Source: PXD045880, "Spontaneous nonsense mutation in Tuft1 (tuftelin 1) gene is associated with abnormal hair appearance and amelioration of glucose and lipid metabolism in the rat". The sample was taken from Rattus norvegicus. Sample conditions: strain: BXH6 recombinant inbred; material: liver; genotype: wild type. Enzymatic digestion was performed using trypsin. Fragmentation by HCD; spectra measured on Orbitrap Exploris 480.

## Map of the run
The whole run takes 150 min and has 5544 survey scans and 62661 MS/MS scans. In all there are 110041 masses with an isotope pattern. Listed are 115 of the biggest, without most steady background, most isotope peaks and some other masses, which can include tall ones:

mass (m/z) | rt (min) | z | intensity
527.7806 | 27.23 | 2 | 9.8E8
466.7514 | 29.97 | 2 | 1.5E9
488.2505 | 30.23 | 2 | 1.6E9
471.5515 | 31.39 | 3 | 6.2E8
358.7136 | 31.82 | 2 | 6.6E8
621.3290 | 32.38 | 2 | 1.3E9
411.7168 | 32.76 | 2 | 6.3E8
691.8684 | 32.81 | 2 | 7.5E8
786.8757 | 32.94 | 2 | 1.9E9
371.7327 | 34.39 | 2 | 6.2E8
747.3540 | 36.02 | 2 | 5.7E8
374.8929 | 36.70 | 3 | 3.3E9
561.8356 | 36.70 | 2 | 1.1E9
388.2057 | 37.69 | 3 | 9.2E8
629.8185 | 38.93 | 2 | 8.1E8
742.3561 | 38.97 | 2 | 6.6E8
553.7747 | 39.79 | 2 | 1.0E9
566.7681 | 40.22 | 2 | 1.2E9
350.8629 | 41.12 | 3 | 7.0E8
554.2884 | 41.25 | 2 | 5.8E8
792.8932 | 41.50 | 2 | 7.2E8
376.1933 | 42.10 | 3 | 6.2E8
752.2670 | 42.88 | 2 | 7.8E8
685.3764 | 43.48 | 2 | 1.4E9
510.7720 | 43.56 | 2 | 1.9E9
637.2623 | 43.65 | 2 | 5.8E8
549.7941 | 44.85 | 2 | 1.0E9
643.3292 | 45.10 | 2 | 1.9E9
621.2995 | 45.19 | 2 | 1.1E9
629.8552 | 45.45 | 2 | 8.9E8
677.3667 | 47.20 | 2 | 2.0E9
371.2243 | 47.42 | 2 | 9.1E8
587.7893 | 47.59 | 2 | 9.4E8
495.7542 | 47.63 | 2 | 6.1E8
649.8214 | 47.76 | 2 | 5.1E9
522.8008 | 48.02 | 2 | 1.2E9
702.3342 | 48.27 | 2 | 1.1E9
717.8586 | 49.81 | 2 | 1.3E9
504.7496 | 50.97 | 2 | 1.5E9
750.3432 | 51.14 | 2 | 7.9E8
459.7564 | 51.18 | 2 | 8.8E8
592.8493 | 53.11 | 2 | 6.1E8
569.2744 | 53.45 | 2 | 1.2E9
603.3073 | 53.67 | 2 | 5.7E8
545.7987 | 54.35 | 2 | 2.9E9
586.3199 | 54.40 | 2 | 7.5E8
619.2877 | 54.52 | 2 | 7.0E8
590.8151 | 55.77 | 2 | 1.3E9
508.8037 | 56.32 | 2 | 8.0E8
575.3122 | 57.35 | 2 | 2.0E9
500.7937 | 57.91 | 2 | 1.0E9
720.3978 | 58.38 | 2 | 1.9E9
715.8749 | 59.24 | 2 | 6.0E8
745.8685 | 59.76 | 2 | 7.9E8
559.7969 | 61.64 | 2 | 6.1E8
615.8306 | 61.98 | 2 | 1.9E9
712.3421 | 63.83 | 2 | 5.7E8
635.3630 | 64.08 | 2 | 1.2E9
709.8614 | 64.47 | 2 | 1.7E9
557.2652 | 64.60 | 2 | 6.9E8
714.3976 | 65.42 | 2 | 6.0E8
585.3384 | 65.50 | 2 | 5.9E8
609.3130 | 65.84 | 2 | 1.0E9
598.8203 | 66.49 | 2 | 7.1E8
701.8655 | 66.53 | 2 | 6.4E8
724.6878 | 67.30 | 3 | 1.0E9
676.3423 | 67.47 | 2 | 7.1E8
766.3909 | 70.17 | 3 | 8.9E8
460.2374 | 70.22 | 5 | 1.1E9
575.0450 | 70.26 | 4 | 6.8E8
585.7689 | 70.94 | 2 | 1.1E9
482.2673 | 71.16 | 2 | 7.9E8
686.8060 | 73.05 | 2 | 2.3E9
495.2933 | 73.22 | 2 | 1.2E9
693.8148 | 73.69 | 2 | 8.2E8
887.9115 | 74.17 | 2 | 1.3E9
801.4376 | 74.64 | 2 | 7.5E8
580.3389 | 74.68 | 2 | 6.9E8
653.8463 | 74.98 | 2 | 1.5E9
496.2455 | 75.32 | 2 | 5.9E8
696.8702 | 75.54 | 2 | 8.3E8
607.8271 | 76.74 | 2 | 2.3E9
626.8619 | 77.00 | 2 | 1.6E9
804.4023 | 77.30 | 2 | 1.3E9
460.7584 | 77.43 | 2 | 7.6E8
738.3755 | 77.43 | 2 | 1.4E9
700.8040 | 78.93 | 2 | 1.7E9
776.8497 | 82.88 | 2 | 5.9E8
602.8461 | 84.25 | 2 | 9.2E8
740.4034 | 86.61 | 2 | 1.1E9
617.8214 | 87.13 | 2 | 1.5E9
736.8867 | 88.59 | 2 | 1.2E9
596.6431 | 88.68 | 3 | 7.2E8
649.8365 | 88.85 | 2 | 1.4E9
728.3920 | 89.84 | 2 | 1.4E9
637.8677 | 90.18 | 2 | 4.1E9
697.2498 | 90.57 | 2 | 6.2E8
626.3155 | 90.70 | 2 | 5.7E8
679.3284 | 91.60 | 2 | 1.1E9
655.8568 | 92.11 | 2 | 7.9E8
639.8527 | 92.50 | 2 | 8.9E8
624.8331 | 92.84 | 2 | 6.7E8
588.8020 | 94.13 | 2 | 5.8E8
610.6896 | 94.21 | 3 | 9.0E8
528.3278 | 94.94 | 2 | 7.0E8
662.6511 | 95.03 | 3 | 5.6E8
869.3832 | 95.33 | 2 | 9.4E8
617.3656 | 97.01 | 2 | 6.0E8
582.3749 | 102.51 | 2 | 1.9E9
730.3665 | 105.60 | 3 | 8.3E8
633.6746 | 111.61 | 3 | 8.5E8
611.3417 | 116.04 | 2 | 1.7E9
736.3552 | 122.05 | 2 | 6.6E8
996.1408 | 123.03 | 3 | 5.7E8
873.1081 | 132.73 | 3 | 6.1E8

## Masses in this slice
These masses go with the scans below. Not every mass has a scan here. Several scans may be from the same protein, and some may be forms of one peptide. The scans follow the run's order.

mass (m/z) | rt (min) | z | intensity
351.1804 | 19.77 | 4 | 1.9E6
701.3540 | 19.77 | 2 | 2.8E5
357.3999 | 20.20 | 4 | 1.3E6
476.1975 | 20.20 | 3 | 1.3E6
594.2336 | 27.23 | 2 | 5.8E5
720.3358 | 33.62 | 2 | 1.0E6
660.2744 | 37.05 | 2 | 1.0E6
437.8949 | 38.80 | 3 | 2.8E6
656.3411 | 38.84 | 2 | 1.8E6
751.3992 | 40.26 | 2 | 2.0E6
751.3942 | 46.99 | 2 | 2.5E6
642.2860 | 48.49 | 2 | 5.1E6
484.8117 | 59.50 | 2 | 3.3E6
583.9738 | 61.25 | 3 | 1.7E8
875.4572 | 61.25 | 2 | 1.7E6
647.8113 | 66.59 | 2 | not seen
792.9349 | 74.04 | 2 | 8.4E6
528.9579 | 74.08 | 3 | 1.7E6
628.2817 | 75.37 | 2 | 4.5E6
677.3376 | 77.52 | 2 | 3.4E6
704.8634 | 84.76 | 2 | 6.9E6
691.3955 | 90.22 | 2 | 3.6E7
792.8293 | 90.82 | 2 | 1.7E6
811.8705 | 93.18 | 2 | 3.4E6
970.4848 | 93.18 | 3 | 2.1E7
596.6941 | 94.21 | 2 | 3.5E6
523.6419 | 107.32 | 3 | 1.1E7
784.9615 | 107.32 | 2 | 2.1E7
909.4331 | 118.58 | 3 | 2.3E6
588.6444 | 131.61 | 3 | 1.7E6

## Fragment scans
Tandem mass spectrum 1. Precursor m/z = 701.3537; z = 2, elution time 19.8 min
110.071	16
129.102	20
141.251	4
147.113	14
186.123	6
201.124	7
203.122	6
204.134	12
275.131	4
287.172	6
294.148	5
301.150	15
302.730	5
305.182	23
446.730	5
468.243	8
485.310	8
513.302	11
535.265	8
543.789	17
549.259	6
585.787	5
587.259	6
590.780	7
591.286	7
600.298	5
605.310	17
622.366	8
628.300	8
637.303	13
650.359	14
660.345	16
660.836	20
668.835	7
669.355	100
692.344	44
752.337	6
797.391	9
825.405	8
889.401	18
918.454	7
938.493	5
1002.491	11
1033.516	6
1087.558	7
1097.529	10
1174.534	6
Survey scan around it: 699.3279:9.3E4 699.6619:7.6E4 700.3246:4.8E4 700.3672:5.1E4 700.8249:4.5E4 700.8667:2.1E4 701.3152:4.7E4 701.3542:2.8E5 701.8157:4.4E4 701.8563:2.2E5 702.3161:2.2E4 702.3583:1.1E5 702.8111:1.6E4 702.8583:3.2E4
Fragment ions:
y1+	147.113
y2+	204.134
y3+	305.182
y4+	468.243
y5+	605.310
y6+	752.337
y7+	889.401
y8+	1002.491
y11++	637.303
b2+	186.123
b3+	301.150
b5+	513.302
b6+	650.359
b7+	797.391
b9+	1097.529
b9++	549.259
b11++	628.300
y1-H2O+	129.102
y3-H2O+	287.172
y7-CH4SO+	825.405
b9-CH4SO+	1033.516
b10-H2O++	590.780
a5+	485.310
a6+	622.366
precursor-CH4SO++	669.355
precursor-H2O++	692.344
imm H	110.071
b10-H2O++ isotope	591.286
Matches:
#1 KGDVLHM(ox)HYTGK - firm, 99%
From: peptidylprolyl isomerase (Fkbp2, D3ZZR9)

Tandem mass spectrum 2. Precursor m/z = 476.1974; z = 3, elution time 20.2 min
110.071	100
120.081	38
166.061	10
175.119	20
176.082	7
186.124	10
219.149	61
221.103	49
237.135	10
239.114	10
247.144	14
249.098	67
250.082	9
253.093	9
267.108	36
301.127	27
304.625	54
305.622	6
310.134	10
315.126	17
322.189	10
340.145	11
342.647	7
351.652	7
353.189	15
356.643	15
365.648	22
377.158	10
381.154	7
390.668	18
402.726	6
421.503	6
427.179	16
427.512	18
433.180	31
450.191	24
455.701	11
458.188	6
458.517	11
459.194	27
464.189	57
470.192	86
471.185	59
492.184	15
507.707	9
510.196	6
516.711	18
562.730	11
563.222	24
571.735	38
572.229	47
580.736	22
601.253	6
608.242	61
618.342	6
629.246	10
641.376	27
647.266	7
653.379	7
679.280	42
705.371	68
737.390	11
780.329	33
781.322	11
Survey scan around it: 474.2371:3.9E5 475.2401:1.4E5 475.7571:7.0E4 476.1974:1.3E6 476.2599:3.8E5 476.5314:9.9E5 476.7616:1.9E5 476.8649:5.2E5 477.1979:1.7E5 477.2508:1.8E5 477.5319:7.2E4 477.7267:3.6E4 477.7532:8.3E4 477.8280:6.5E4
Fragment ions:
y1+	175.119
y2+	322.189
y3+	471.185
y4+	608.242
y4++	304.625
y5+	679.280
y5++	340.145
y6+	780.329
y6++	390.668
y7++	459.194
y8++	516.711
y9++	580.736
y10+++	433.180
b2+	267.108
b4+	510.196
y7-H2O++	450.191
y8-H2O++	507.707
y9-H2O++	571.735
y9-NH3++	572.229
b2-H2O+	249.098
b3-H2O+	377.158
b4-H2O+	492.184
b5-H2O+	629.246
b5-H2O++	315.126
b6-H2O++	365.648
a2+	239.114
precursor-H2O+++	470.192
internal-DH	253.093
internal-HQD	381.154
imm H	110.071
imm F	120.081
Matches:
#1 EHQDHTAHC(mmts)FR - firm, 99%
From: ATP-binding cassette, subfamily A (ABC1), member 8a (Abca8a, D3ZCF8)

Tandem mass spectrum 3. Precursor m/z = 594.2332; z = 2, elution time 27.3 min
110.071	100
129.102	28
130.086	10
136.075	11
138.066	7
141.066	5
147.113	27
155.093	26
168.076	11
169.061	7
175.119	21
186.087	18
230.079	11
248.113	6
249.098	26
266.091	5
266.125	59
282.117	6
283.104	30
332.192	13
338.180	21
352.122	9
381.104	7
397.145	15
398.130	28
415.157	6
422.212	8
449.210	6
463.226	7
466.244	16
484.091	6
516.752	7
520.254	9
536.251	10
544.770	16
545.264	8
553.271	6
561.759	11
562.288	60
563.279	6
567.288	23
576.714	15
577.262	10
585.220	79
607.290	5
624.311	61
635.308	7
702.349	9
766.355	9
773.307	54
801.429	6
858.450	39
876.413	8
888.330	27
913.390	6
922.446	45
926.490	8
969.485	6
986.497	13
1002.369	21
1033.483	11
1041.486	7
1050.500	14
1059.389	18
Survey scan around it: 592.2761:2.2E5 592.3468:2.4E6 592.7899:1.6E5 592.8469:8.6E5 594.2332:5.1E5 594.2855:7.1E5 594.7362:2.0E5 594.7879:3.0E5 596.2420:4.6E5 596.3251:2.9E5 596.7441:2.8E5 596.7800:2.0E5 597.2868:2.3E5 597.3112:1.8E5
Fragment ions:
y1+	175.119
y2+	338.180
y3+	466.244
y4+	567.288
y5+	624.311
y6+	773.307
y7+	888.330
y8+	1002.369
y9+	1059.389
b2+	186.087
b4+	415.157
y3-NH3+	449.210
y5-NH3+	607.290
b2-H2O+	168.076
b2-NH3+	169.061
b3-H2O+	282.117
b3-NH3+	283.104
b4-H2O+	397.145
b4-NH3+	398.130
precursor-H2O++	585.220
internal-ND	230.079
imm Y	136.075
Matches:
#1 QGNDC(mmts)GTQYR - firm, 99%
From: Mitochondrial peptide methionine sulfoxide reductase (Msra, Q923M1)

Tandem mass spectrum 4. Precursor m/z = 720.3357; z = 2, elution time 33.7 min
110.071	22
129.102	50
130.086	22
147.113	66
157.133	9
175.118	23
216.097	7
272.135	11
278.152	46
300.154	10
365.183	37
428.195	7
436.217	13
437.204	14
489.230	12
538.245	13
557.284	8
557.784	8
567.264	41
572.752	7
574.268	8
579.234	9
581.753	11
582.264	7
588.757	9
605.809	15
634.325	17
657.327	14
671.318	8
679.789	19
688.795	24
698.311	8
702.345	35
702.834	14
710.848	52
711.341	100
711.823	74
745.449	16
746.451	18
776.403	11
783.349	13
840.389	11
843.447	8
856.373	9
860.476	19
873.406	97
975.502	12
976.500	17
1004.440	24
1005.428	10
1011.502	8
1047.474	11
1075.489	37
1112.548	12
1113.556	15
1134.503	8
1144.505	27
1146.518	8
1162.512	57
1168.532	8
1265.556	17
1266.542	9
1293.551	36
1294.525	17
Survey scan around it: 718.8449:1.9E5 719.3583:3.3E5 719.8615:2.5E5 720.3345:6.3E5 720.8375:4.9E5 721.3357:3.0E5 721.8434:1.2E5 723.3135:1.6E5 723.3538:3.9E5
Fragment ions:
y1+	147.113
y2+	278.152
y3+	365.183
y4+	436.217
y5+	567.264
y7+	783.349
y11+	1168.532
b2+	272.135
b6+	657.327
b8+	873.406
b8++	437.204
b9+	1004.440
b10+	1075.489
b10++	538.245
b11+	1162.512
b11++	581.753
b12+	1293.551
y1-H2O+	129.102
y1-NH3+	130.086
y12-H2O+	1265.556
y12-NH3+	1266.542
b8-NH3+	856.373
b8-H2O++	428.195
b11-H2O+	1144.505
b11-H2O++	572.752
precursor-NH3++	711.823
Matches:
#1 RDQGTVTDMASMK - firm, 99%
From: Phospholipase B-like 1 (Plbd1, Q5U2V4)

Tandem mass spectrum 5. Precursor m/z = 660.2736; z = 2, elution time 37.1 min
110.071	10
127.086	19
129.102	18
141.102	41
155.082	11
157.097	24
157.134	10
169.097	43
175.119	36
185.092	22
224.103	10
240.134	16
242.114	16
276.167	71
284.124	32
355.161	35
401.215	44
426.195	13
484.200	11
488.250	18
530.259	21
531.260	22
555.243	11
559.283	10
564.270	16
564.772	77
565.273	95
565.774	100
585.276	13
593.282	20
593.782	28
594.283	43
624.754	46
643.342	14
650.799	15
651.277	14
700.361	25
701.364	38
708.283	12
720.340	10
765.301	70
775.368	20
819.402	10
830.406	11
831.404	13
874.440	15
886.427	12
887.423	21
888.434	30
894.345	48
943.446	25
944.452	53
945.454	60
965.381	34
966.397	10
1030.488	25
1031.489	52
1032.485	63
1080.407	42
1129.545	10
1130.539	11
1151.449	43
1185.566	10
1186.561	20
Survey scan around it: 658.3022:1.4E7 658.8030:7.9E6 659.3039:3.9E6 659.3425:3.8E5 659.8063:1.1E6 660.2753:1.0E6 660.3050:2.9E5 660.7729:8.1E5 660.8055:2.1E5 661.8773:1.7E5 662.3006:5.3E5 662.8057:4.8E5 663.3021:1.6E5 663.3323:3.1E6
Fragment ions:
y1+	175.119
y2+	276.167
y4+	488.250
y5+	559.283
y6+	708.283
y7+	765.301
y8+	894.345
y9+	965.381
y10+	1080.407
y11+	1151.449
y12++	624.754
b2+	169.097
b3+	240.134
b4+	355.161
b5+	426.195
b6+	555.243
a2+	141.102
internal-PAD	284.124
internal-PADAE	484.200
Matches:
#1 APADAEGC(mmts)APDTR - firm, 99%
From: Ring finger protein 149 (Rnf149, D3ZI66)

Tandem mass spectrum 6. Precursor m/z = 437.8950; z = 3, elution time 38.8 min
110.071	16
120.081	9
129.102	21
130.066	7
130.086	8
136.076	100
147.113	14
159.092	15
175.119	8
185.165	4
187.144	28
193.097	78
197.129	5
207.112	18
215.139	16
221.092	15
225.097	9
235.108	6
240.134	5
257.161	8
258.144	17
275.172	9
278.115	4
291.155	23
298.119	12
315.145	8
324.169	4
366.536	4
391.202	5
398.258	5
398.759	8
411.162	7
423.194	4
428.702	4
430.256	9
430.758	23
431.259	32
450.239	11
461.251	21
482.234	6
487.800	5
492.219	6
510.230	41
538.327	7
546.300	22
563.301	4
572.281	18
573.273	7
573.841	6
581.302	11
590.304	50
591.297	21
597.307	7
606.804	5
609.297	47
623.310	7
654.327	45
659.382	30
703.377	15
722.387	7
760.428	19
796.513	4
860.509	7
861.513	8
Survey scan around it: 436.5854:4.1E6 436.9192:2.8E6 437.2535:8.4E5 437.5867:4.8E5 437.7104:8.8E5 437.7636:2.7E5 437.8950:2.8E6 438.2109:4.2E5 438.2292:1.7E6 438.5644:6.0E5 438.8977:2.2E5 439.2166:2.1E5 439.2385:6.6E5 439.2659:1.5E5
Fragment ions:
y1+	147.113
y2+	275.172
y3+	461.251
y5+	703.377
y10++	606.804
b3+	324.169
b5+	510.230
b6+	609.297
b7+	722.387
y1-H2O+	129.102
y1-NH3+	130.086
y2-H2O+	257.161
y2-NH3+	258.144
y4-H2O+	572.281
y4-NH3+	573.273
b5-H2O+	492.219
a5+	482.234
a6+	581.302
internal-SHGE	411.162
imm H	110.071
imm W	159.092
Matches:
#1 VSHGEVLEWQK - firm, 99%
From: Arsenite-resistance protein 2 (Srrt, A0A8I6AM26)

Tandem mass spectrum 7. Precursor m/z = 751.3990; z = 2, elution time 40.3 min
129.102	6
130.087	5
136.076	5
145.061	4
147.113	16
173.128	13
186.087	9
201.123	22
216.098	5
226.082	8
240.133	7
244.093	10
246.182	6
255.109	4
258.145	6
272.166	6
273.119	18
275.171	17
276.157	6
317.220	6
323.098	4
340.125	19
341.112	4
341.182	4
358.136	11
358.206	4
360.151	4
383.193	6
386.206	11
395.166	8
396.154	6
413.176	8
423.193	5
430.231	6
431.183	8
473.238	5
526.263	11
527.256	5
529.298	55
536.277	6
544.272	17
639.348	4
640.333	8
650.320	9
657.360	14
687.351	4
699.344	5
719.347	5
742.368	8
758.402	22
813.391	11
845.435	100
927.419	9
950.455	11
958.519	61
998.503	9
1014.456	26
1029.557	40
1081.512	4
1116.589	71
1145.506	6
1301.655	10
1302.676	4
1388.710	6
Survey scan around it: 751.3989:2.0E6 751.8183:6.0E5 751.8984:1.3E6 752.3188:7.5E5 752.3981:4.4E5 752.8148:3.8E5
Fragment ions:
y1+	147.113
y2+	246.182
y3+	317.220
y5+	529.298
y7+	758.402
y9+	958.519
y10+	1029.557
y11+	1116.589
y14+	1388.710
b2+	201.123
b3+	258.145
b4+	386.206
b5+	473.238
b6+	544.272
b7+	657.360
b9+	845.435
y1-H2O+	129.102
y1-NH3+	130.087
b3-H2O+	240.133
b6-H2O+	526.263
b7-H2O+	639.348
b7-NH3+	640.333
a2+	173.128
a4+	358.206
internal-SG	145.061
internal-GQ	186.087
internal-QS	216.098
internal-SGQ-H2O	255.109
internal-SGQ	273.119
internal-SGQS	360.151
internal-PDAV	383.193
internal-ISTQ	430.231
Matches:
#1 LSGQSAISTQPDAVK - firm, 99%
From: Microtubule-actin cross-linking factor 1 (Macf1, D3ZHV2)

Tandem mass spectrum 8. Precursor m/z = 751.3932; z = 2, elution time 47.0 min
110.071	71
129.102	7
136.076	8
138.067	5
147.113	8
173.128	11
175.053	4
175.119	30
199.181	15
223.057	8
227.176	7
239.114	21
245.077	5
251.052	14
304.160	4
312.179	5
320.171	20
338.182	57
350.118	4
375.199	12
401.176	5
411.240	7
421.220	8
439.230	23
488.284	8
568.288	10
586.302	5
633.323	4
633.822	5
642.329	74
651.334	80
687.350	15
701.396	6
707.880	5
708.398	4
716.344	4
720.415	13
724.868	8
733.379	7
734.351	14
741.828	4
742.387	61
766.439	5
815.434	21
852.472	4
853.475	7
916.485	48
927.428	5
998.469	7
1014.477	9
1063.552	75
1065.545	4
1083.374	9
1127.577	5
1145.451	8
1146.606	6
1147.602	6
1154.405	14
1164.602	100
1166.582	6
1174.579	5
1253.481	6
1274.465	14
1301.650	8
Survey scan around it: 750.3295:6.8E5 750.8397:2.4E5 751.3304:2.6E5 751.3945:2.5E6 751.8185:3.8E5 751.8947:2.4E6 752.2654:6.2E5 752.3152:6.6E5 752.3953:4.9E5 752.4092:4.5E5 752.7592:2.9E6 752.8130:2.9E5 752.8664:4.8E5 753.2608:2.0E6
Fragment ions:
y1+	175.119
y2+	304.160
y3+	375.199
y4+	488.284
y6+	701.396
y7+	815.434
y8+	916.485
y9+	1063.552
y10+	1164.602
y11+	1301.650
y11++	651.334
y12++	707.880
b3+	338.182
b4+	439.230
b5+	586.302
b6+	687.350
b10+	1127.577
y10-H2O+	1146.606
y11-H2O++	642.329
b3-H2O+	320.171
b4-H2O+	421.220
b5-H2O+	568.288
a2+	173.128
precursor-H2O++	742.387
internal-HT	239.114
imm H	110.071
y10-H2O+ isotope	1147.602
Matches:
#1 SLHTFTNNVIAER - firm, 99%
From: Cytochrome P450 4V2 (Cyp4v2, A2RRT9)

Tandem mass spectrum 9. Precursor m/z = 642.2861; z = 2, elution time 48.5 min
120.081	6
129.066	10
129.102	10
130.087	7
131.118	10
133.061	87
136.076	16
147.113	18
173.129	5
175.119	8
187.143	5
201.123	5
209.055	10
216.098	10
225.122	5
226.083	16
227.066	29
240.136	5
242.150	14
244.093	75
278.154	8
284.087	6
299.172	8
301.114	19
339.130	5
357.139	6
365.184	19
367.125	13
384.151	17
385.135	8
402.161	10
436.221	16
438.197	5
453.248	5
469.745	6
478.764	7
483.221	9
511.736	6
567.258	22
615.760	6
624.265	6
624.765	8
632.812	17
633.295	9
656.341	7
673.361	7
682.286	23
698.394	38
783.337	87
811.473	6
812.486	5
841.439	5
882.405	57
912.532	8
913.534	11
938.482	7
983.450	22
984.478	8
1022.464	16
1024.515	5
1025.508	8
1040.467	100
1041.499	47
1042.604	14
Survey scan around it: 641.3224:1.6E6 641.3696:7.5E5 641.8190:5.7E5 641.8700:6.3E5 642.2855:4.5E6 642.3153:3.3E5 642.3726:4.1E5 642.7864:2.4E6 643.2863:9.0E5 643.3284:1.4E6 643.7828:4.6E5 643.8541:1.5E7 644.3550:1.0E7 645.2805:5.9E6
Relative to scan 4, the neutral mass is about 156.10 Da lighter. Recurring here: scan 4's y1+, y2+, y3+, y4+, y5+ and y7+.
Fragment ions:
y1+	147.113
y2+	278.154
y3+	365.184
y4+	436.221
y5+	567.258
y6+	682.286
y7+	783.337
y8+	882.405
y9+	983.450
y10+	1040.467
b2+	244.093
b3+	301.114
b4+	402.161
y1-H2O+	129.102
y1-NH3+	130.087
y10-H2O+	1022.464
y10-H2O++	511.736
b2-H2O+	226.083
b2-NH3+	227.066
b3-NH3+	284.087
b4-H2O+	384.151
b4-NH3+	385.135
b5-H2O+	483.221
a2+	216.098
internal-TV-CO	173.129
internal-TV	201.123
Matches:
#1 DQGTVTDMASMK - firm, 99%
From: Phospholipase B-like 1 (Plbd1, Q5U2V4)

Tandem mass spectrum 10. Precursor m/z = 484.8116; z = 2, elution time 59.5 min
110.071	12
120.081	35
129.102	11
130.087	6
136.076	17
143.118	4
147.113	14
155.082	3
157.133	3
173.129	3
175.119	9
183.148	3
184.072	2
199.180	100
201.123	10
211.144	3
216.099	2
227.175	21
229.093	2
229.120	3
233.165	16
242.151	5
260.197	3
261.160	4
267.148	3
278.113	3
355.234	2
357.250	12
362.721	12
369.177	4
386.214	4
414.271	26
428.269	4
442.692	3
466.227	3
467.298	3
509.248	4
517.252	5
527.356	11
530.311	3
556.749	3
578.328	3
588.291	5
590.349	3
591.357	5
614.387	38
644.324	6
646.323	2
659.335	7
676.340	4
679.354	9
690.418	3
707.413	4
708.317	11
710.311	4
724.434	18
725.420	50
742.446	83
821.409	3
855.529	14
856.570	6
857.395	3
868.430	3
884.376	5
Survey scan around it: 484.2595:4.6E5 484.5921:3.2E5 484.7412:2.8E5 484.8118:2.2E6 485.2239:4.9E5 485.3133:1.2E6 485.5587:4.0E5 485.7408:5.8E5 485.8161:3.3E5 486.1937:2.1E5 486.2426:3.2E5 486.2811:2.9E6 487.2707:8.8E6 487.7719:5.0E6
Fragment ions:
y1+	147.113
y2+	260.197
y3+	357.250
y4+	414.271
y5+	527.356
y6+	614.387
y7+	742.446
y8+	855.529
y8++	428.269
b2+	227.175
b3+	355.234
y1-H2O+	129.102
y1-NH3+	130.087
y7-H2O+	724.434
y7-NH3+	725.420
y7-H2O++	362.721
a2+	199.180
internal-GP	155.082
internal-SL-CO	173.129
internal-PL-CO	183.148
internal-SL	201.123
internal-PL	211.144
internal-QS	216.099
internal-IQ	242.151
Matches:
#1 LIQSLGPLK - firm, 99%
From: inositol-1,4-bisphosphate 1-phosphatase (Inpp1, A0ABK0LV86)

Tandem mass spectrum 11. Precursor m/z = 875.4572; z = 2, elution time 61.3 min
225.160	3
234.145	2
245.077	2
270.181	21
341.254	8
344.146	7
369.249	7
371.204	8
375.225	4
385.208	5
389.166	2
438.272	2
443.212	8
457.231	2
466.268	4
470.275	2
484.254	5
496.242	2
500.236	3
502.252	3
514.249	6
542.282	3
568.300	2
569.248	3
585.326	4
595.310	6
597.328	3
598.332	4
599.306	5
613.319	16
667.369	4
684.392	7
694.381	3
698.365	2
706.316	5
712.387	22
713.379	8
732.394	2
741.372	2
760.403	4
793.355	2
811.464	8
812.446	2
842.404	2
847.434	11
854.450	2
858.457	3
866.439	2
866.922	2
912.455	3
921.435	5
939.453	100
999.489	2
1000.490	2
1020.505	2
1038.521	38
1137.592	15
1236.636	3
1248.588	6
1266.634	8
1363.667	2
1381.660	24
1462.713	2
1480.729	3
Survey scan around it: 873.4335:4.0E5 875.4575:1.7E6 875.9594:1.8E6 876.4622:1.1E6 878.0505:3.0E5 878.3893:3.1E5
Fragment ions:
y2+	234.145
y3+	371.204
y4+	470.275
y5+	598.332
y7+	842.404
y8+	939.453
y9+	1038.521
y10+	1137.592
y11+	1266.634
y12+	1381.660
y13+	1480.729
b3+	270.181
b4+	369.249
b6+	613.319
b7+	712.387
b8+	811.464
y8-H2O+	921.435
y9-H2O+	1020.505
y13-H2O+	1462.713
b5-H2O+	466.268
b6-H2O+	595.310
b7-H2O+	694.381
a4+	341.254
a6+	585.326
a7+	684.392
internal-DE	245.077
internal-VDE	344.146
internal-GLVD	385.208
internal-VDEV	443.212
internal-LVDE	457.231
internal-PEDQVH	706.316
Matches:
#1 VGLVDEVVPEDQVHSK - firm, 99%
From: Enoyl-CoA delta isomerase 1, mitochondrial (Eci1, P23965)

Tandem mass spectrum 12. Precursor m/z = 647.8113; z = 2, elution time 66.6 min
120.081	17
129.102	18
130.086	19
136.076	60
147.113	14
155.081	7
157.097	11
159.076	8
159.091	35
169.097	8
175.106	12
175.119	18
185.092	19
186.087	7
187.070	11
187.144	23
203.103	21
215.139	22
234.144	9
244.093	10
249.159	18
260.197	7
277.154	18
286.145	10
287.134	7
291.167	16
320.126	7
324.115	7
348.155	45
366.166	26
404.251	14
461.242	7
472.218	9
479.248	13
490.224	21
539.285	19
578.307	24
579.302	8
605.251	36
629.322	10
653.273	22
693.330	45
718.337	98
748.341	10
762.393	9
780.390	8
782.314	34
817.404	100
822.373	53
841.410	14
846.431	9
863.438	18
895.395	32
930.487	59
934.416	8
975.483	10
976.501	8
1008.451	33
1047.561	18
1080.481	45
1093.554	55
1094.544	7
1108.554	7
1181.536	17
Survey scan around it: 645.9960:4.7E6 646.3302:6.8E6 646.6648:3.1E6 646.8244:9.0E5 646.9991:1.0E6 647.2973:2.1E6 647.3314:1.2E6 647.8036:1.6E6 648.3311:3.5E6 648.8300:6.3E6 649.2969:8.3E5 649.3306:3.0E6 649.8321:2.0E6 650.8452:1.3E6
Fragment ions:
y1+	175.119
y2+	324.115
y5+	653.273
y6+	782.314
y7+	895.395
y9+	1080.481
y10+	1181.536
b2+	215.139
a2+	187.144
Matches:
#1 ITGQLESLEC(mmts)R - firm, 99%
From: Microtubule-actin cross-linking factor 1 (Macf1, D3ZHV2)

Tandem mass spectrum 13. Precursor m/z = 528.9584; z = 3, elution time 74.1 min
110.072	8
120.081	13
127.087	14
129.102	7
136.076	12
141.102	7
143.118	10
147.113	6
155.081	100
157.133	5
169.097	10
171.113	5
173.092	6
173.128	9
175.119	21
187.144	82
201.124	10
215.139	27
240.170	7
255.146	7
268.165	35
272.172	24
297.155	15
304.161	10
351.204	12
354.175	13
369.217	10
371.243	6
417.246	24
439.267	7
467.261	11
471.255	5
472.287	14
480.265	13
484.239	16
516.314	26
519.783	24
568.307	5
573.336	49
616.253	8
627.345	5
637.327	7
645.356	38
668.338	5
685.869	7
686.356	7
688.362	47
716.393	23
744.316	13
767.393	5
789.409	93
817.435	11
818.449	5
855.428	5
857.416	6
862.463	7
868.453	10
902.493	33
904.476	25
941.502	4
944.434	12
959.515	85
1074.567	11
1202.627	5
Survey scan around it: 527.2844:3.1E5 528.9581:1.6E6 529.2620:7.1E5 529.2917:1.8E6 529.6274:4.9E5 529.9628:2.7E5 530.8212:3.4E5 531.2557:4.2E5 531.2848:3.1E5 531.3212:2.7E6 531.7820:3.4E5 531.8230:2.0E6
Fragment ions:
y1+	175.119
y2+	304.161
y3+	417.246
y4+	516.314
y5+	645.356
y6+	716.393
y7+	817.435
y8+	904.476
y10+	1074.567
y11+	1202.627
y13++	685.869
b2+	215.139
b6+	568.307
y5-H2O+	627.345
a2+	187.144
internal-PAQ	297.155
internal-PAQG	354.175
internal-PAQGL	467.261
Matches:
#1 TLPAQGLSTAEVLER - firm, 99%
From: Sphingosine-1-phosphate lyase 1 (Sgpl1, Q8CHN6)

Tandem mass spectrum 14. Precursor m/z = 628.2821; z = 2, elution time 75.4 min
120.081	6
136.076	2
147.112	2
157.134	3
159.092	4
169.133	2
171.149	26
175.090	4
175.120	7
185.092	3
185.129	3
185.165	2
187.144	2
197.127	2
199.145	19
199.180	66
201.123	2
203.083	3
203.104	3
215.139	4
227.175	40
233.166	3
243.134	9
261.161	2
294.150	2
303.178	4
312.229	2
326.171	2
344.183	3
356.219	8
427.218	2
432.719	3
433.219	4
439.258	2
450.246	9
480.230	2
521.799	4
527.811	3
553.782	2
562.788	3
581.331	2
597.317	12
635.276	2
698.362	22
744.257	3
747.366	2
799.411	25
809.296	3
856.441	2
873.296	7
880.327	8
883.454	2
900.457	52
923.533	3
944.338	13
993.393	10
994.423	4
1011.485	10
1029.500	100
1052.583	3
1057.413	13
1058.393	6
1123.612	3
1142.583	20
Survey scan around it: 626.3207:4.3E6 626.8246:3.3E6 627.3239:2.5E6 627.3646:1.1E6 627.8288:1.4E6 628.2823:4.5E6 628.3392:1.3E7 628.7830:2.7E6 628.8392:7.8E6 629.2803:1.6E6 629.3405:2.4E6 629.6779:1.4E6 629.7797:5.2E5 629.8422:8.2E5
Fragment ions:
y1+	147.112
y2+	294.150
y3+	480.230
y5+	744.257
y6+	873.296
y7+	944.338
y8+	1057.413
b2+	199.145
b3+	312.229
y6-CH4SO+	809.296
a2+	171.149
imm W	159.092
Matches:
#1 VVLAEDC(mmts)WM(ox)K - firm, 99%
From: Guanidino acid hydrolase, mitochondrial (Agmat, Q0D2L3)
Likely also present: ILETTTFFQR [z=2] - y1+ 175.120, b2+ 227.175, y2+ 303.178, b3+ 356.219, y3+ 450.246, y4+ 597.317, y5+ 698.362, y6+ 799.411, y7+ 900.457, y8+ 1029.500, y9+ 1142.583

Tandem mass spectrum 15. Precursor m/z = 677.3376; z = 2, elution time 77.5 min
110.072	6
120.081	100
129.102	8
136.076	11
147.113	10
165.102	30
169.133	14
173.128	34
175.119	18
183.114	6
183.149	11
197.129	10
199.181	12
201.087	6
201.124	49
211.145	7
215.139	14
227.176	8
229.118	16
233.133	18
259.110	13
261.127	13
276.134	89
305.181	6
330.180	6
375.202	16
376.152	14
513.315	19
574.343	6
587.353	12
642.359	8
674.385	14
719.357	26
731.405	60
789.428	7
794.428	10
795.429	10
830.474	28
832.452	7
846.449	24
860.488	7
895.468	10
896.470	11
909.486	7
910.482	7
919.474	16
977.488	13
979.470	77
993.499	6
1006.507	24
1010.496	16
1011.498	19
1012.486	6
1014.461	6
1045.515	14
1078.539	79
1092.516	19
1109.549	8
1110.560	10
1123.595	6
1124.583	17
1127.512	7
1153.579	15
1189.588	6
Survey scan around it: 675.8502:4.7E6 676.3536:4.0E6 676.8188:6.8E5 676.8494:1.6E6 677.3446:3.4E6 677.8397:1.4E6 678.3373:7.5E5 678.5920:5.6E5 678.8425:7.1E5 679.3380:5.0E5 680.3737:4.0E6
Fragment ions:
y1+	175.119
y5+	587.353
y6+	674.385
y7+	731.405
y8+	830.474
y9+	979.470
y10+	1078.539
b2+	276.134
b3+	375.202
b2-NH3+	259.110
internal-TL-H2O	197.129
internal-TL	215.139
imm F	120.081
Matches:
#1 FQVC(mmts)VGSPTTLR - firm, 99%
From: Mast cell protease 2 (Mcpt2, P00770)

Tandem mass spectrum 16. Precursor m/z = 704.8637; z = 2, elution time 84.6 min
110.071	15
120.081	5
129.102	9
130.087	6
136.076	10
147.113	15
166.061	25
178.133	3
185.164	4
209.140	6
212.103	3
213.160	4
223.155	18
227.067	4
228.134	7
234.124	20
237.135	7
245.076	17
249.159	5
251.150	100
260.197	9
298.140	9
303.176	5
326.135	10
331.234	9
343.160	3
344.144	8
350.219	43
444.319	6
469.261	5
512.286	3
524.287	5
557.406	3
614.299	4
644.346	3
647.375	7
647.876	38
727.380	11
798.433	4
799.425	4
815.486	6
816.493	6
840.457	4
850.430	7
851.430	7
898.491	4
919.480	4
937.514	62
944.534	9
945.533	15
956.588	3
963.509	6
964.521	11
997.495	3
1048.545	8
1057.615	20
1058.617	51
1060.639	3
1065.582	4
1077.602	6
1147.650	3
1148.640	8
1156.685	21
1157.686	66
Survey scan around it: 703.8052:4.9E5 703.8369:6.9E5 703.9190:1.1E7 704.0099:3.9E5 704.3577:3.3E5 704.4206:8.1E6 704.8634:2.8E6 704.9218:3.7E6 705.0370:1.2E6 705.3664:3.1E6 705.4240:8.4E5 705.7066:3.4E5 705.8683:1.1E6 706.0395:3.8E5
Fragment ions:
y1+	147.113
y4+	512.286
y6+	727.380
y7+	840.457
y8+	937.514
y8++	469.261
y9+	1065.582
b2+	245.076
b3+	344.144
y1-H2O+	129.102
y1-NH3+	130.087
y9-NH3+	1048.545
y9-H2O++	524.287
b2-H2O+	227.067
b3-H2O+	326.135
internal-DVQ	343.160
imm F	120.081
Matches:
#1 EDVQPLSQAFFK - firm, 99%
From: ATP-binding cassette, subfamily A (ABC1), member 8a (Abca8a, D3ZCF8)
Likely also present: LHVLEEELLALK [z=2] - b2+ 251.150, y2+ 260.197, y3+ 331.234, b3+ 350.219, y4+ 444.319, y7+ 815.486, b7+ 850.430, y8+ 944.534, b8+ 963.509, y9+ 1057.615, y10+ 1156.685

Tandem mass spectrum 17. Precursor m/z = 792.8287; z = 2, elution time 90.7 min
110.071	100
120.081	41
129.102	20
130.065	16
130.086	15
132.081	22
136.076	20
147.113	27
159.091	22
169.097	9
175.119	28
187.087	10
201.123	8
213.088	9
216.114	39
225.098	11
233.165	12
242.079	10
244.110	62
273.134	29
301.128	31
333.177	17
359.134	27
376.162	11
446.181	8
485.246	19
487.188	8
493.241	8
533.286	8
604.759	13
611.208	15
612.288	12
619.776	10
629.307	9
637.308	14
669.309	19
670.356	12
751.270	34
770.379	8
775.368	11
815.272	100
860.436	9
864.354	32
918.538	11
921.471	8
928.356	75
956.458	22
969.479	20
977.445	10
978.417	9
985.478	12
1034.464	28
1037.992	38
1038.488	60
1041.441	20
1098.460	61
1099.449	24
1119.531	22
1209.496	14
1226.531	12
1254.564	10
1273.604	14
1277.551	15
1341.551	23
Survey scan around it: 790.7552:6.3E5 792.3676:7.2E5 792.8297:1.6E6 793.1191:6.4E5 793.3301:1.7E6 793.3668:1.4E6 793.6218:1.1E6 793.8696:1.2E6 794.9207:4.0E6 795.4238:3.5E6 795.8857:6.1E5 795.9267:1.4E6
Fragment ions:
y1+	147.113
y3+	333.177
y7+	815.272
y8+	928.356
y9+	1041.441
y10+	1098.460
y11+	1226.531
y12+	1341.551
b2+	244.110
b3+	359.134
b4+	487.188
b7+	770.379
y1-H2O+	129.102
y1-NH3+	130.086
y7-CH4SO+	751.270
y8-CH4SO+	864.354
y9-CH4SO+	977.445
y10-CH4SO+	1034.464
y11-NH3+	1209.496
y11-H2O++	604.759
y12-CH4SO+	1277.551
a2+	216.114
imm W	159.091
Matches:
#1 GWDQGLLGM(ox)C(mmts)EGEK - firm, 99%
From: peptidylprolyl isomerase (Fkbp2, D3ZZR9)

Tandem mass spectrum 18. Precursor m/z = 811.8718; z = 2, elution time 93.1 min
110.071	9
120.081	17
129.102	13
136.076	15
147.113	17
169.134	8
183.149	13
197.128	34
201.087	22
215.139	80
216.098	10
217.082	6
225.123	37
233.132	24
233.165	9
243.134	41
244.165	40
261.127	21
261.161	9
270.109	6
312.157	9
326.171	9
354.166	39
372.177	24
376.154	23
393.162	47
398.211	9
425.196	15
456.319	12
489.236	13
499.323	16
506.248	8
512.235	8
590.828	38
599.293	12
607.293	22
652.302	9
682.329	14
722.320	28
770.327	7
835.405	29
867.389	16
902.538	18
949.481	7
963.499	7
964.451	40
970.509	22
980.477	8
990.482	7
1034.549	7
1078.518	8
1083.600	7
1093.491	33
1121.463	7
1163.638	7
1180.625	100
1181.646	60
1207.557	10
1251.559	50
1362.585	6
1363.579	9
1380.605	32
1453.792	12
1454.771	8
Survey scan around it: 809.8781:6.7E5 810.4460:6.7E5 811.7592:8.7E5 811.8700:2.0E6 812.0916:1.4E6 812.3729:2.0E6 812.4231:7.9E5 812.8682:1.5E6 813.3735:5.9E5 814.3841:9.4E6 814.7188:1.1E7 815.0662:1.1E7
Fragment ions:
y1+	147.113
y2+	244.165
y3+	393.162
y4+	506.248
y5+	607.293
y6+	722.320
y7+	835.405
y8+	964.451
y9+	1093.491
y11+	1251.559
y12+	1380.605
b2+	243.134
b3+	372.177
y1-H2O+	129.102
y12-H2O+	1362.585
y12-NH3+	1363.579
b2-H2O+	225.123
b3-H2O+	354.166
b5-H2O+	512.235
b7-H2O+	770.327
a2+	215.139
internal-EA	201.087
internal-SE	217.082
Matches:
#1 ELEASEELDTIC(mmts)PK - firm, 99%
From: Glutaredoxin-3 (Glrx3, Q9JLZ1)
Likely also present: M(ox)LDLYSQISSVPIGYNHPALAK [z=3] - b2+ 261.127, b3+ 376.154, b4+ 489.236, y5+ 499.323, b5+ 652.302, b7+ 867.389, y9+ 970.509, b8+ 980.477, y10+ 1083.600

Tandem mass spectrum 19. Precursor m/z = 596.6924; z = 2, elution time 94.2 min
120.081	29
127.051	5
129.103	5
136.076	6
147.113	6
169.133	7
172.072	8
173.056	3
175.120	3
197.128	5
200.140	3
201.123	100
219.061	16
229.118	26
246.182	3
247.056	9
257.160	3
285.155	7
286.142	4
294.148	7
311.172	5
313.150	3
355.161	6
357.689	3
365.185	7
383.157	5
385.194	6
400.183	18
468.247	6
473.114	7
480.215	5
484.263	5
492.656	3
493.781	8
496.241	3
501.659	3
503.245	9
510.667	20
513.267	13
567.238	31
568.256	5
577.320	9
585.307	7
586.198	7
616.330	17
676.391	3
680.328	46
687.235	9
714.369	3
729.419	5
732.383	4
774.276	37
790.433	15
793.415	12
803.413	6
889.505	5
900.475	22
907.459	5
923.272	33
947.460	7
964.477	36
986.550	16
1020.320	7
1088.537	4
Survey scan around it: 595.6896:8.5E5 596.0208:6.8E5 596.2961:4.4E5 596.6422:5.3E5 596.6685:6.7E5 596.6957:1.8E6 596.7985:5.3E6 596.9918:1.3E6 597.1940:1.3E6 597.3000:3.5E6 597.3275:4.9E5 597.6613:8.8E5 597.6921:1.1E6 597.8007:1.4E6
Fragment ions:
y1+	175.120
y3+	473.114
y4+	586.198
y5+	687.235
y6+	774.276
y7+	923.272
y8+	1020.320
y8++	510.667
b2+	173.056
y8-H2O++	501.659
Matches:
#1 GDPC(mmts)STIC(mmts)C(mmts)R - firm, 99%
From: Phospholipase B-like 1 (Plbd1, Q5U2V4)

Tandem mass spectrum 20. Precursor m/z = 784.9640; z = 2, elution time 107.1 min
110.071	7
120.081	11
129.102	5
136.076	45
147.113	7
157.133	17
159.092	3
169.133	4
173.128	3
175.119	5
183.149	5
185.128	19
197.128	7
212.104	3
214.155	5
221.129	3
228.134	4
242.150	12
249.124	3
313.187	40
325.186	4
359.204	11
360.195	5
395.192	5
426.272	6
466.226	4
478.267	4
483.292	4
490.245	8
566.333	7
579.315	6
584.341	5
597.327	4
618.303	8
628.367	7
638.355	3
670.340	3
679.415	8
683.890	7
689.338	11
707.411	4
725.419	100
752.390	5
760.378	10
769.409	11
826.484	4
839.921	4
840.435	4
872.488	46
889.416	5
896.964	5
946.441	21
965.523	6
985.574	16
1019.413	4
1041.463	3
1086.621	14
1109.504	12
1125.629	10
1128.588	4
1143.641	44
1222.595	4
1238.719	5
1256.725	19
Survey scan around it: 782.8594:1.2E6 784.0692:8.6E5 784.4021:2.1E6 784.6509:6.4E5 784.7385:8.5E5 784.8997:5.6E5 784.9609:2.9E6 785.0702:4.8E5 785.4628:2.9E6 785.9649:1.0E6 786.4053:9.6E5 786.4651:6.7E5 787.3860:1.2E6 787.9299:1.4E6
Fragment ions:
y1+	147.113
y6+	628.367
y7+	725.419
y8+	872.488
y9+	985.574
y10+	1086.621
y11+	1143.641
y12+	1256.725
b2+	185.128
b3+	313.187
b4+	426.272
b5+	483.292
b6+	584.341
y1-H2O+	129.102
y7-H2O+	707.411
y11-H2O+	1125.629
y12-H2O+	1238.719
y13-H2O++	683.890
b6-H2O+	566.333
b7-H2O+	679.415
b8-H2O+	826.484
a2+	157.133
internal-LQ-CO	214.155
internal-LQ	242.150
internal-PPAE	395.192
internal-PPAEA	466.226
internal-PPAEAL	579.315
imm F	120.081
Matches:
#1 ALQLGTLFPPAEALK - good, 90%
From: Enoyl-CoA delta isomerase 1, mitochondrial (Eci1, P23965)

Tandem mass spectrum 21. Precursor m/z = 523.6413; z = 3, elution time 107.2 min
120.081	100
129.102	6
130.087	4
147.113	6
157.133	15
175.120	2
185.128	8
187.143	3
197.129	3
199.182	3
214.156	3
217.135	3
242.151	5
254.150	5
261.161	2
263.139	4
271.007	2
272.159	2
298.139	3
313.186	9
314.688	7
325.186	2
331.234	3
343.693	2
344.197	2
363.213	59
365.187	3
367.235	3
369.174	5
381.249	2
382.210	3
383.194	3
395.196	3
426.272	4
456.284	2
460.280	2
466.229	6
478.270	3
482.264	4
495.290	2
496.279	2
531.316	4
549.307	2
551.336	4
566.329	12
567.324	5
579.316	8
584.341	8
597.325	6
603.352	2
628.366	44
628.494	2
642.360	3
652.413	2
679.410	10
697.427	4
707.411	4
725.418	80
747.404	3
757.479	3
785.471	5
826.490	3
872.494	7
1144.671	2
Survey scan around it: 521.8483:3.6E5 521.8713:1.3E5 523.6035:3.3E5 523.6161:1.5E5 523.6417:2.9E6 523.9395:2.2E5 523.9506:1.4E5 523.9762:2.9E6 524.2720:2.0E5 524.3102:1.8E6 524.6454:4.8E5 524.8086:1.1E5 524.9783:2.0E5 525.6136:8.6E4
Same neutral mass as scan 20, in a different charge state and at about the same time. The peaks in common include scan 20's b2+, b3+, b4+, b6+, y1+, y6+, y7+ and y8+.
Fragment ions:
y1+	147.113
y3+	331.234
y4+	460.280
y5+	531.316
y6+	628.366
y6++	314.688
y7+	725.418
y7++	363.213
y8+	872.494
b2+	185.128
b3+	313.186
b4+	426.272
b6+	584.341
b7+	697.427
y1-H2O+	129.102
y1-NH3+	130.087
y7-H2O+	707.411
b6-H2O+	566.329
b7-H2O+	679.410
b8-H2O+	826.490
a2+	157.133
internal-LQ-CO	214.156
internal-LQ	242.151
internal-LGT-H2O	254.150
internal-LF	261.161
internal-LGT	272.159
internal-PAE	298.139
internal-PAEA	369.174
internal-PPAEA	466.229
internal-PAEAL	482.264
internal-PPAEAL	579.316
imm F	120.081
Matches:
#1 ALQLGTLFPPAEALK - firm, 99%
From: Enoyl-CoA delta isomerase 1, mitochondrial (Eci1, P23965)

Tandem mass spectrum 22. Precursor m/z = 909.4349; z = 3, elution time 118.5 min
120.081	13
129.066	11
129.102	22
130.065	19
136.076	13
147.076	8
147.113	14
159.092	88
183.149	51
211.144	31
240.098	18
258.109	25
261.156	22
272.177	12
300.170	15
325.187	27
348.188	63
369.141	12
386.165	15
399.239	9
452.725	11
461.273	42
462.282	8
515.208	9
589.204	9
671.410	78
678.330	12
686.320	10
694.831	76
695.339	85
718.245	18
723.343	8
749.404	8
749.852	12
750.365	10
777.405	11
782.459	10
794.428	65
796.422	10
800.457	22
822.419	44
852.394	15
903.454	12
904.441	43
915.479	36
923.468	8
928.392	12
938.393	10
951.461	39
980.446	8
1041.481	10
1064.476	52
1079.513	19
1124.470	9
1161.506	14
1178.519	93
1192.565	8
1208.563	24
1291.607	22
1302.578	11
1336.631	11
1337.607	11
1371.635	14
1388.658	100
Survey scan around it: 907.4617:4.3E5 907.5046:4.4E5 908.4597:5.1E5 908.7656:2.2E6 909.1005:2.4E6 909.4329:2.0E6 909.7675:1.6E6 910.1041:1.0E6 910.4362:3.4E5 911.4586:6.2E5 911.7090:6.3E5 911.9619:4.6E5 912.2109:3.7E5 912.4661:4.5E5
Fragment ions:
y1+	147.113
y2+	261.156
y3+	348.188
y4+	461.273
y6+	671.410
y7+	800.457
y8+	915.479
y9+	1064.476
y10+	1178.519
y11+	1291.607
y12+	1388.658
y12++	694.831
y1-H2O+	129.102
y12-NH3+	1371.635
y12-NH3++	686.320
y13-H2O++	749.852
b9-H2O+	1192.565
internal-PL-CO	183.149
internal-PL	211.144
internal-EQ-H2O	240.098
internal-EQ	258.109
internal-WL-CO	272.177
internal-WL	300.170
internal-PLN	325.187
internal-QEQ	386.165
internal-VWL	399.239
internal-EQEQ	515.208
imm Y	136.076
imm W	159.092
y12++ isotope	695.339
Matches:
#1 YVWLVYEQEQPLNC(mmts)DEPILSNK - firm, 99%
From: Phosphatidylethanolamine-binding protein 1 (Pebp1, P31044)

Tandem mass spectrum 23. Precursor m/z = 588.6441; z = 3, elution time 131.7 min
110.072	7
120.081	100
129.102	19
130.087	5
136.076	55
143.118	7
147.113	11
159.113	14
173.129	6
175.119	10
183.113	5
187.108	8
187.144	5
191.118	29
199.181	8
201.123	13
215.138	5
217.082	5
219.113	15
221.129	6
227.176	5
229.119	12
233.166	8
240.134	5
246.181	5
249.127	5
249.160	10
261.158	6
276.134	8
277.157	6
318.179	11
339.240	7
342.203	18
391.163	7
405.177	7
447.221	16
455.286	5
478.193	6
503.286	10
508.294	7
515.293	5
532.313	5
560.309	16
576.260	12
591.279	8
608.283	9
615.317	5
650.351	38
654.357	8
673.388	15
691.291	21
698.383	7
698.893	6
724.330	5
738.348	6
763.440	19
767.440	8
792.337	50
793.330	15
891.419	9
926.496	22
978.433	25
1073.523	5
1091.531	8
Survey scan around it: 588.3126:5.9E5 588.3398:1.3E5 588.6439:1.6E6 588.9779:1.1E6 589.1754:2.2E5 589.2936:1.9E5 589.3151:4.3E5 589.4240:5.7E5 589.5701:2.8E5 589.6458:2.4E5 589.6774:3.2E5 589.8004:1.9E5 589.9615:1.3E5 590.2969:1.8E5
Fragment ions:
y1+	147.113
y2+	261.158
y3+	318.179
y5+	576.260
y6+	691.291
y7+	792.337
y8+	891.419
y9+	978.433
y10+	1091.531
b2+	219.113
b4+	447.221
b5+	560.309
b6+	673.388
y1-H2O+	129.102
y1-NH3+	130.087
y10-H2O+	1073.523
y12-H2O++	650.351
a2+	191.118
a5+	532.313
internal-SV-CO	159.113
internal-LS-CO	173.129
internal-LS-H2O	183.113
internal-SV	187.108
internal-LL-CO	199.181
internal-LS	201.123
internal-TD	217.082
internal-LL	227.176
internal-LD	229.119
internal-LDL	342.203
internal-LDLL	455.286
imm F	120.081
Matches:
#1 AFLDLLLSVTDEEGNK - firm, 99%
From: Cytochrome P450 4V2 (Cyp4v2, A2RRT9)

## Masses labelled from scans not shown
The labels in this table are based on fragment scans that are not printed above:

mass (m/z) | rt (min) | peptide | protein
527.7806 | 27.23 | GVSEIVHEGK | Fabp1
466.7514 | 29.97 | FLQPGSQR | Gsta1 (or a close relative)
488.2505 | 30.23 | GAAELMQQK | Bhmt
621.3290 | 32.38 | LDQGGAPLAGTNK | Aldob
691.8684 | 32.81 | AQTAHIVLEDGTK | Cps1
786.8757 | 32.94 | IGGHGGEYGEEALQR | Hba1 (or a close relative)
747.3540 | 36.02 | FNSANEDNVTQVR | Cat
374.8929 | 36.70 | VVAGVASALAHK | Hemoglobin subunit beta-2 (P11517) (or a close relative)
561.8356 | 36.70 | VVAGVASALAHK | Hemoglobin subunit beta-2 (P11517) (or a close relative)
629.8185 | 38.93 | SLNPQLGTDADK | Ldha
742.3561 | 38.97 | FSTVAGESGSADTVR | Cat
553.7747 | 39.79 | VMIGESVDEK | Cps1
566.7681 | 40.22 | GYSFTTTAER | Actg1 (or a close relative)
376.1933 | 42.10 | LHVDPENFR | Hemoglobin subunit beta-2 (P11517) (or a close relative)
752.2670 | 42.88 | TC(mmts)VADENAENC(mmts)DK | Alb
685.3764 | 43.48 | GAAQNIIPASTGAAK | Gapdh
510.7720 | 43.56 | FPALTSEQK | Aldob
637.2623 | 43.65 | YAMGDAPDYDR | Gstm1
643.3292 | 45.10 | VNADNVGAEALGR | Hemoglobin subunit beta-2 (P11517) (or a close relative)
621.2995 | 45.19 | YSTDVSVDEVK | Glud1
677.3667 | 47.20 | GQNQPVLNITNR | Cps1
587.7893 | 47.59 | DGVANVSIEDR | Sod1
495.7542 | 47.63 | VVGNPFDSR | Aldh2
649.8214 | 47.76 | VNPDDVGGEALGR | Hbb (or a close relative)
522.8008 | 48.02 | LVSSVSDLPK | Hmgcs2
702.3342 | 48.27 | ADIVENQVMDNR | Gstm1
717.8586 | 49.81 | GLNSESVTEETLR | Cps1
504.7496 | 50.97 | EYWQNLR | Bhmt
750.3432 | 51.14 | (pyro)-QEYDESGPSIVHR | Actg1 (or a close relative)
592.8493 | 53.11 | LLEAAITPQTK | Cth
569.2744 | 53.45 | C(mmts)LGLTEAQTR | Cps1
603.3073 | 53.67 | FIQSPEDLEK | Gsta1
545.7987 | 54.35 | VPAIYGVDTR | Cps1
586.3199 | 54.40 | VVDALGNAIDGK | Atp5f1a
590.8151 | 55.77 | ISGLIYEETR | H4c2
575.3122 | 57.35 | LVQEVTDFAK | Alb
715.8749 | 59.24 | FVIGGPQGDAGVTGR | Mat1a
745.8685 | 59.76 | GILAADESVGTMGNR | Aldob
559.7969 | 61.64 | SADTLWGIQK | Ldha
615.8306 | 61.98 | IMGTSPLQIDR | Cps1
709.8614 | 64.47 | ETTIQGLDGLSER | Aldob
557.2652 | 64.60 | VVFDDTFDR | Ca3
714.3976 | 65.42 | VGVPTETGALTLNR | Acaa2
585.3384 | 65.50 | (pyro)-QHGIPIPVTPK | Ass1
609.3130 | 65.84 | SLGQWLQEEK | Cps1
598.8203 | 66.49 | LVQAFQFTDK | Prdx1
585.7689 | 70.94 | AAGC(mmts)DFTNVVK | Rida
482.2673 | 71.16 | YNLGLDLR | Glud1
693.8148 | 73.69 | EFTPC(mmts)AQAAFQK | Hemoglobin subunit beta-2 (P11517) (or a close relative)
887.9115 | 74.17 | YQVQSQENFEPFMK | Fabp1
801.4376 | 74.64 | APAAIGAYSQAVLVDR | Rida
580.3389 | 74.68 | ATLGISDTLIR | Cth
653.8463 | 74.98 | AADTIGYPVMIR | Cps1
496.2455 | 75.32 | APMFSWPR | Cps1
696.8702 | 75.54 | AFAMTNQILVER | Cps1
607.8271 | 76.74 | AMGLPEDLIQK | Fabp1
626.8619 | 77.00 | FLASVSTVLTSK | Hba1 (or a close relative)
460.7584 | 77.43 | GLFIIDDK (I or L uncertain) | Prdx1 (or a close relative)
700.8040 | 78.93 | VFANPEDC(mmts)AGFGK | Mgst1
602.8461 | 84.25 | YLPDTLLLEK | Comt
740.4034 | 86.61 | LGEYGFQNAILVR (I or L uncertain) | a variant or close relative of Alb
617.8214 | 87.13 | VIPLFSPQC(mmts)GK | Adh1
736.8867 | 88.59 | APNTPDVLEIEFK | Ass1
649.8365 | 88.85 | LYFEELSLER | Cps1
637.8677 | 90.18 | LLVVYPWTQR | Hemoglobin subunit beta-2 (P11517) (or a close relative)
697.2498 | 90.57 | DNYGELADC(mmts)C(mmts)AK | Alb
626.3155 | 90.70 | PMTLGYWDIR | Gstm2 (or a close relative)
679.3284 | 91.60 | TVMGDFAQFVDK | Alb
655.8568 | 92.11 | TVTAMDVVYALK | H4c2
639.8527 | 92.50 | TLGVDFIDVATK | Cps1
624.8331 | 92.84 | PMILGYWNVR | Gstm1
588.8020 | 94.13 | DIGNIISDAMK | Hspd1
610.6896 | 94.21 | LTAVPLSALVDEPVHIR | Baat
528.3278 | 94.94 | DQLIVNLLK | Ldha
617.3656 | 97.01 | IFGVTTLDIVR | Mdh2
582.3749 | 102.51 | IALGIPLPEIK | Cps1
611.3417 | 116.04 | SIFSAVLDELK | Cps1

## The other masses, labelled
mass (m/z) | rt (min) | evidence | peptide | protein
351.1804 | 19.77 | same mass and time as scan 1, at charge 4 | KGDVLHM(ox)HYTGK | Fkbp2
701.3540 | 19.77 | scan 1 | KGDVLHM(ox)HYTGK | Fkbp2
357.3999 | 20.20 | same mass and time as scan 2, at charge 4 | EHQDHTAHC(mmts)FR | Abca8a
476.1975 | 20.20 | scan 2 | EHQDHTAHC(mmts)FR | Abca8a
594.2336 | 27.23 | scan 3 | QGNDC(mmts)GTQYR | Msra
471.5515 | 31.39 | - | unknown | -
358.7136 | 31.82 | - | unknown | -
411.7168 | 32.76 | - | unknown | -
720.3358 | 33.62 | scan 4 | RDQGTVTDMASMK | Plbd1
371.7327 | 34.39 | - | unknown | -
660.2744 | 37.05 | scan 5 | APADAEGC(mmts)APDTR | Rnf149
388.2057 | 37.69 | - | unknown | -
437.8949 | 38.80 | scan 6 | VSHGEVLEWQK | Srrt
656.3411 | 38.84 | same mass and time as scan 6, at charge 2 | VSHGEVLEWQK | Srrt
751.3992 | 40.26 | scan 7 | LSGQSAISTQPDAVK | Macf1
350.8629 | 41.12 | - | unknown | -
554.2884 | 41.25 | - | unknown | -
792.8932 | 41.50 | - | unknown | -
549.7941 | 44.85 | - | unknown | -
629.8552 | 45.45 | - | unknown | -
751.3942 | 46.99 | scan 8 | SLHTFTNNVIAER | Cyp4v2
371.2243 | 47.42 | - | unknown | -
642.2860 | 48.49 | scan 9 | DQGTVTDMASMK | Plbd1
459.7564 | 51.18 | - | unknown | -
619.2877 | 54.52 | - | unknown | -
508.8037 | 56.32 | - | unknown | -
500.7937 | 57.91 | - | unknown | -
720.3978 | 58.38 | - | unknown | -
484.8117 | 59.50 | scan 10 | LIQSLGPLK | Inpp1
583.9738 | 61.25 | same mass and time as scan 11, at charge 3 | VGLVDEVVPEDQVHSK | Eci1
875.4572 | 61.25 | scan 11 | VGLVDEVVPEDQVHSK | Eci1
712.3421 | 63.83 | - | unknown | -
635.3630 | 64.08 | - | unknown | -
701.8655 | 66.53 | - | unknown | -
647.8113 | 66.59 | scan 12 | ITGQLESLEC(mmts)R | Macf1
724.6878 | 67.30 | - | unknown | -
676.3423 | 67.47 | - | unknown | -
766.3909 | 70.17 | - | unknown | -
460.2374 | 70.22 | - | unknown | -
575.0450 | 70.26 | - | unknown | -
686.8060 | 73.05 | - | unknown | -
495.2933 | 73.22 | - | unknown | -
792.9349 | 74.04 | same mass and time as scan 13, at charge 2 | TLPAQGLSTAEVLER | Sgpl1
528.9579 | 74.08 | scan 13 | TLPAQGLSTAEVLER | Sgpl1
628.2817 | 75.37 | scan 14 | VVLAEDC(mmts)WM(ox)K | Agmat
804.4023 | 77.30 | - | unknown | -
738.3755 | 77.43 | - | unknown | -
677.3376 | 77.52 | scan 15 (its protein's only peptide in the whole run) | FQVC(mmts)VGSPTTLR | Mcpt2 (rests on one peptide)
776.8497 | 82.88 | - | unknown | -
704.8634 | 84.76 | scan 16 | EDVQPLSQAFFK | Abca8a
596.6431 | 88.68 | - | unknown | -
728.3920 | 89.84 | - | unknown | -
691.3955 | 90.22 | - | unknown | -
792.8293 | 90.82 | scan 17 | GWDQGLLGM(ox)C(mmts)EGEK | Fkbp2
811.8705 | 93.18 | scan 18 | ELEASEELDTIC(mmts)PK | Glrx3
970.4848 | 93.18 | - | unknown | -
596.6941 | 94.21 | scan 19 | GDPC(mmts)STIC(mmts)C(mmts)R | Plbd1
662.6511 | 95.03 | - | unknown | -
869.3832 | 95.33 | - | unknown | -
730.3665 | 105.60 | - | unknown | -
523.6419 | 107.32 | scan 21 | ALQLGTLFPPAEALK | Eci1
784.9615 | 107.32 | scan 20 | ALQLGTLFPPAEALK | Eci1
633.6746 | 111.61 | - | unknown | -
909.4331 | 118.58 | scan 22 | YVWLVYEQEQPLNC(mmts)DEPILSNK | Pebp1
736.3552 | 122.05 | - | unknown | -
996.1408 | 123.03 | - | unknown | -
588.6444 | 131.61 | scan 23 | AFLDLLLSVTDEEGNK | Cyp4v2
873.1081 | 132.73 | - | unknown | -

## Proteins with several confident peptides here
- Scans 1 and 17: 2 peptides of peptidylprolyl isomerase (Fkbp2, D3ZZR9). These scans cover residues 108-119 and 148-161 of its 202 residues.
- Scans 2 and 16: 2 peptides of ATP-binding cassette, subfamily A (ABC1), member 8a (Abca8a, D3ZCF8). These scans cover residues 159-169 and 1559-1570 of its 1624 residues.
- Scans 4, 9 and 19: 3 peptides of Phospholipase B-like 1 (Plbd1, Q5U2V4). These scans cover residues 440-452 and 468-477 of its 550 residues.
- Scans 7 and 12: 2 peptides of Microtubule-actin cross-linking factor 1 (Macf1, D3ZHV2). These scans cover residues 2644-2658 and 3356-3366 of its 5430 residues.
- Scans 8 and 23: 2 peptides of Cytochrome P450 4V2 (Cyp4v2, A2RRT9). These scans cover residues 260-272 and 298-313 of its 525 residues.
- Scans 11, 20 and 21: 2 peptides of Enoyl-CoA delta isomerase 1, mitochondrial (Eci1, P23965). These scans cover residues 192-222 of its 289 residues.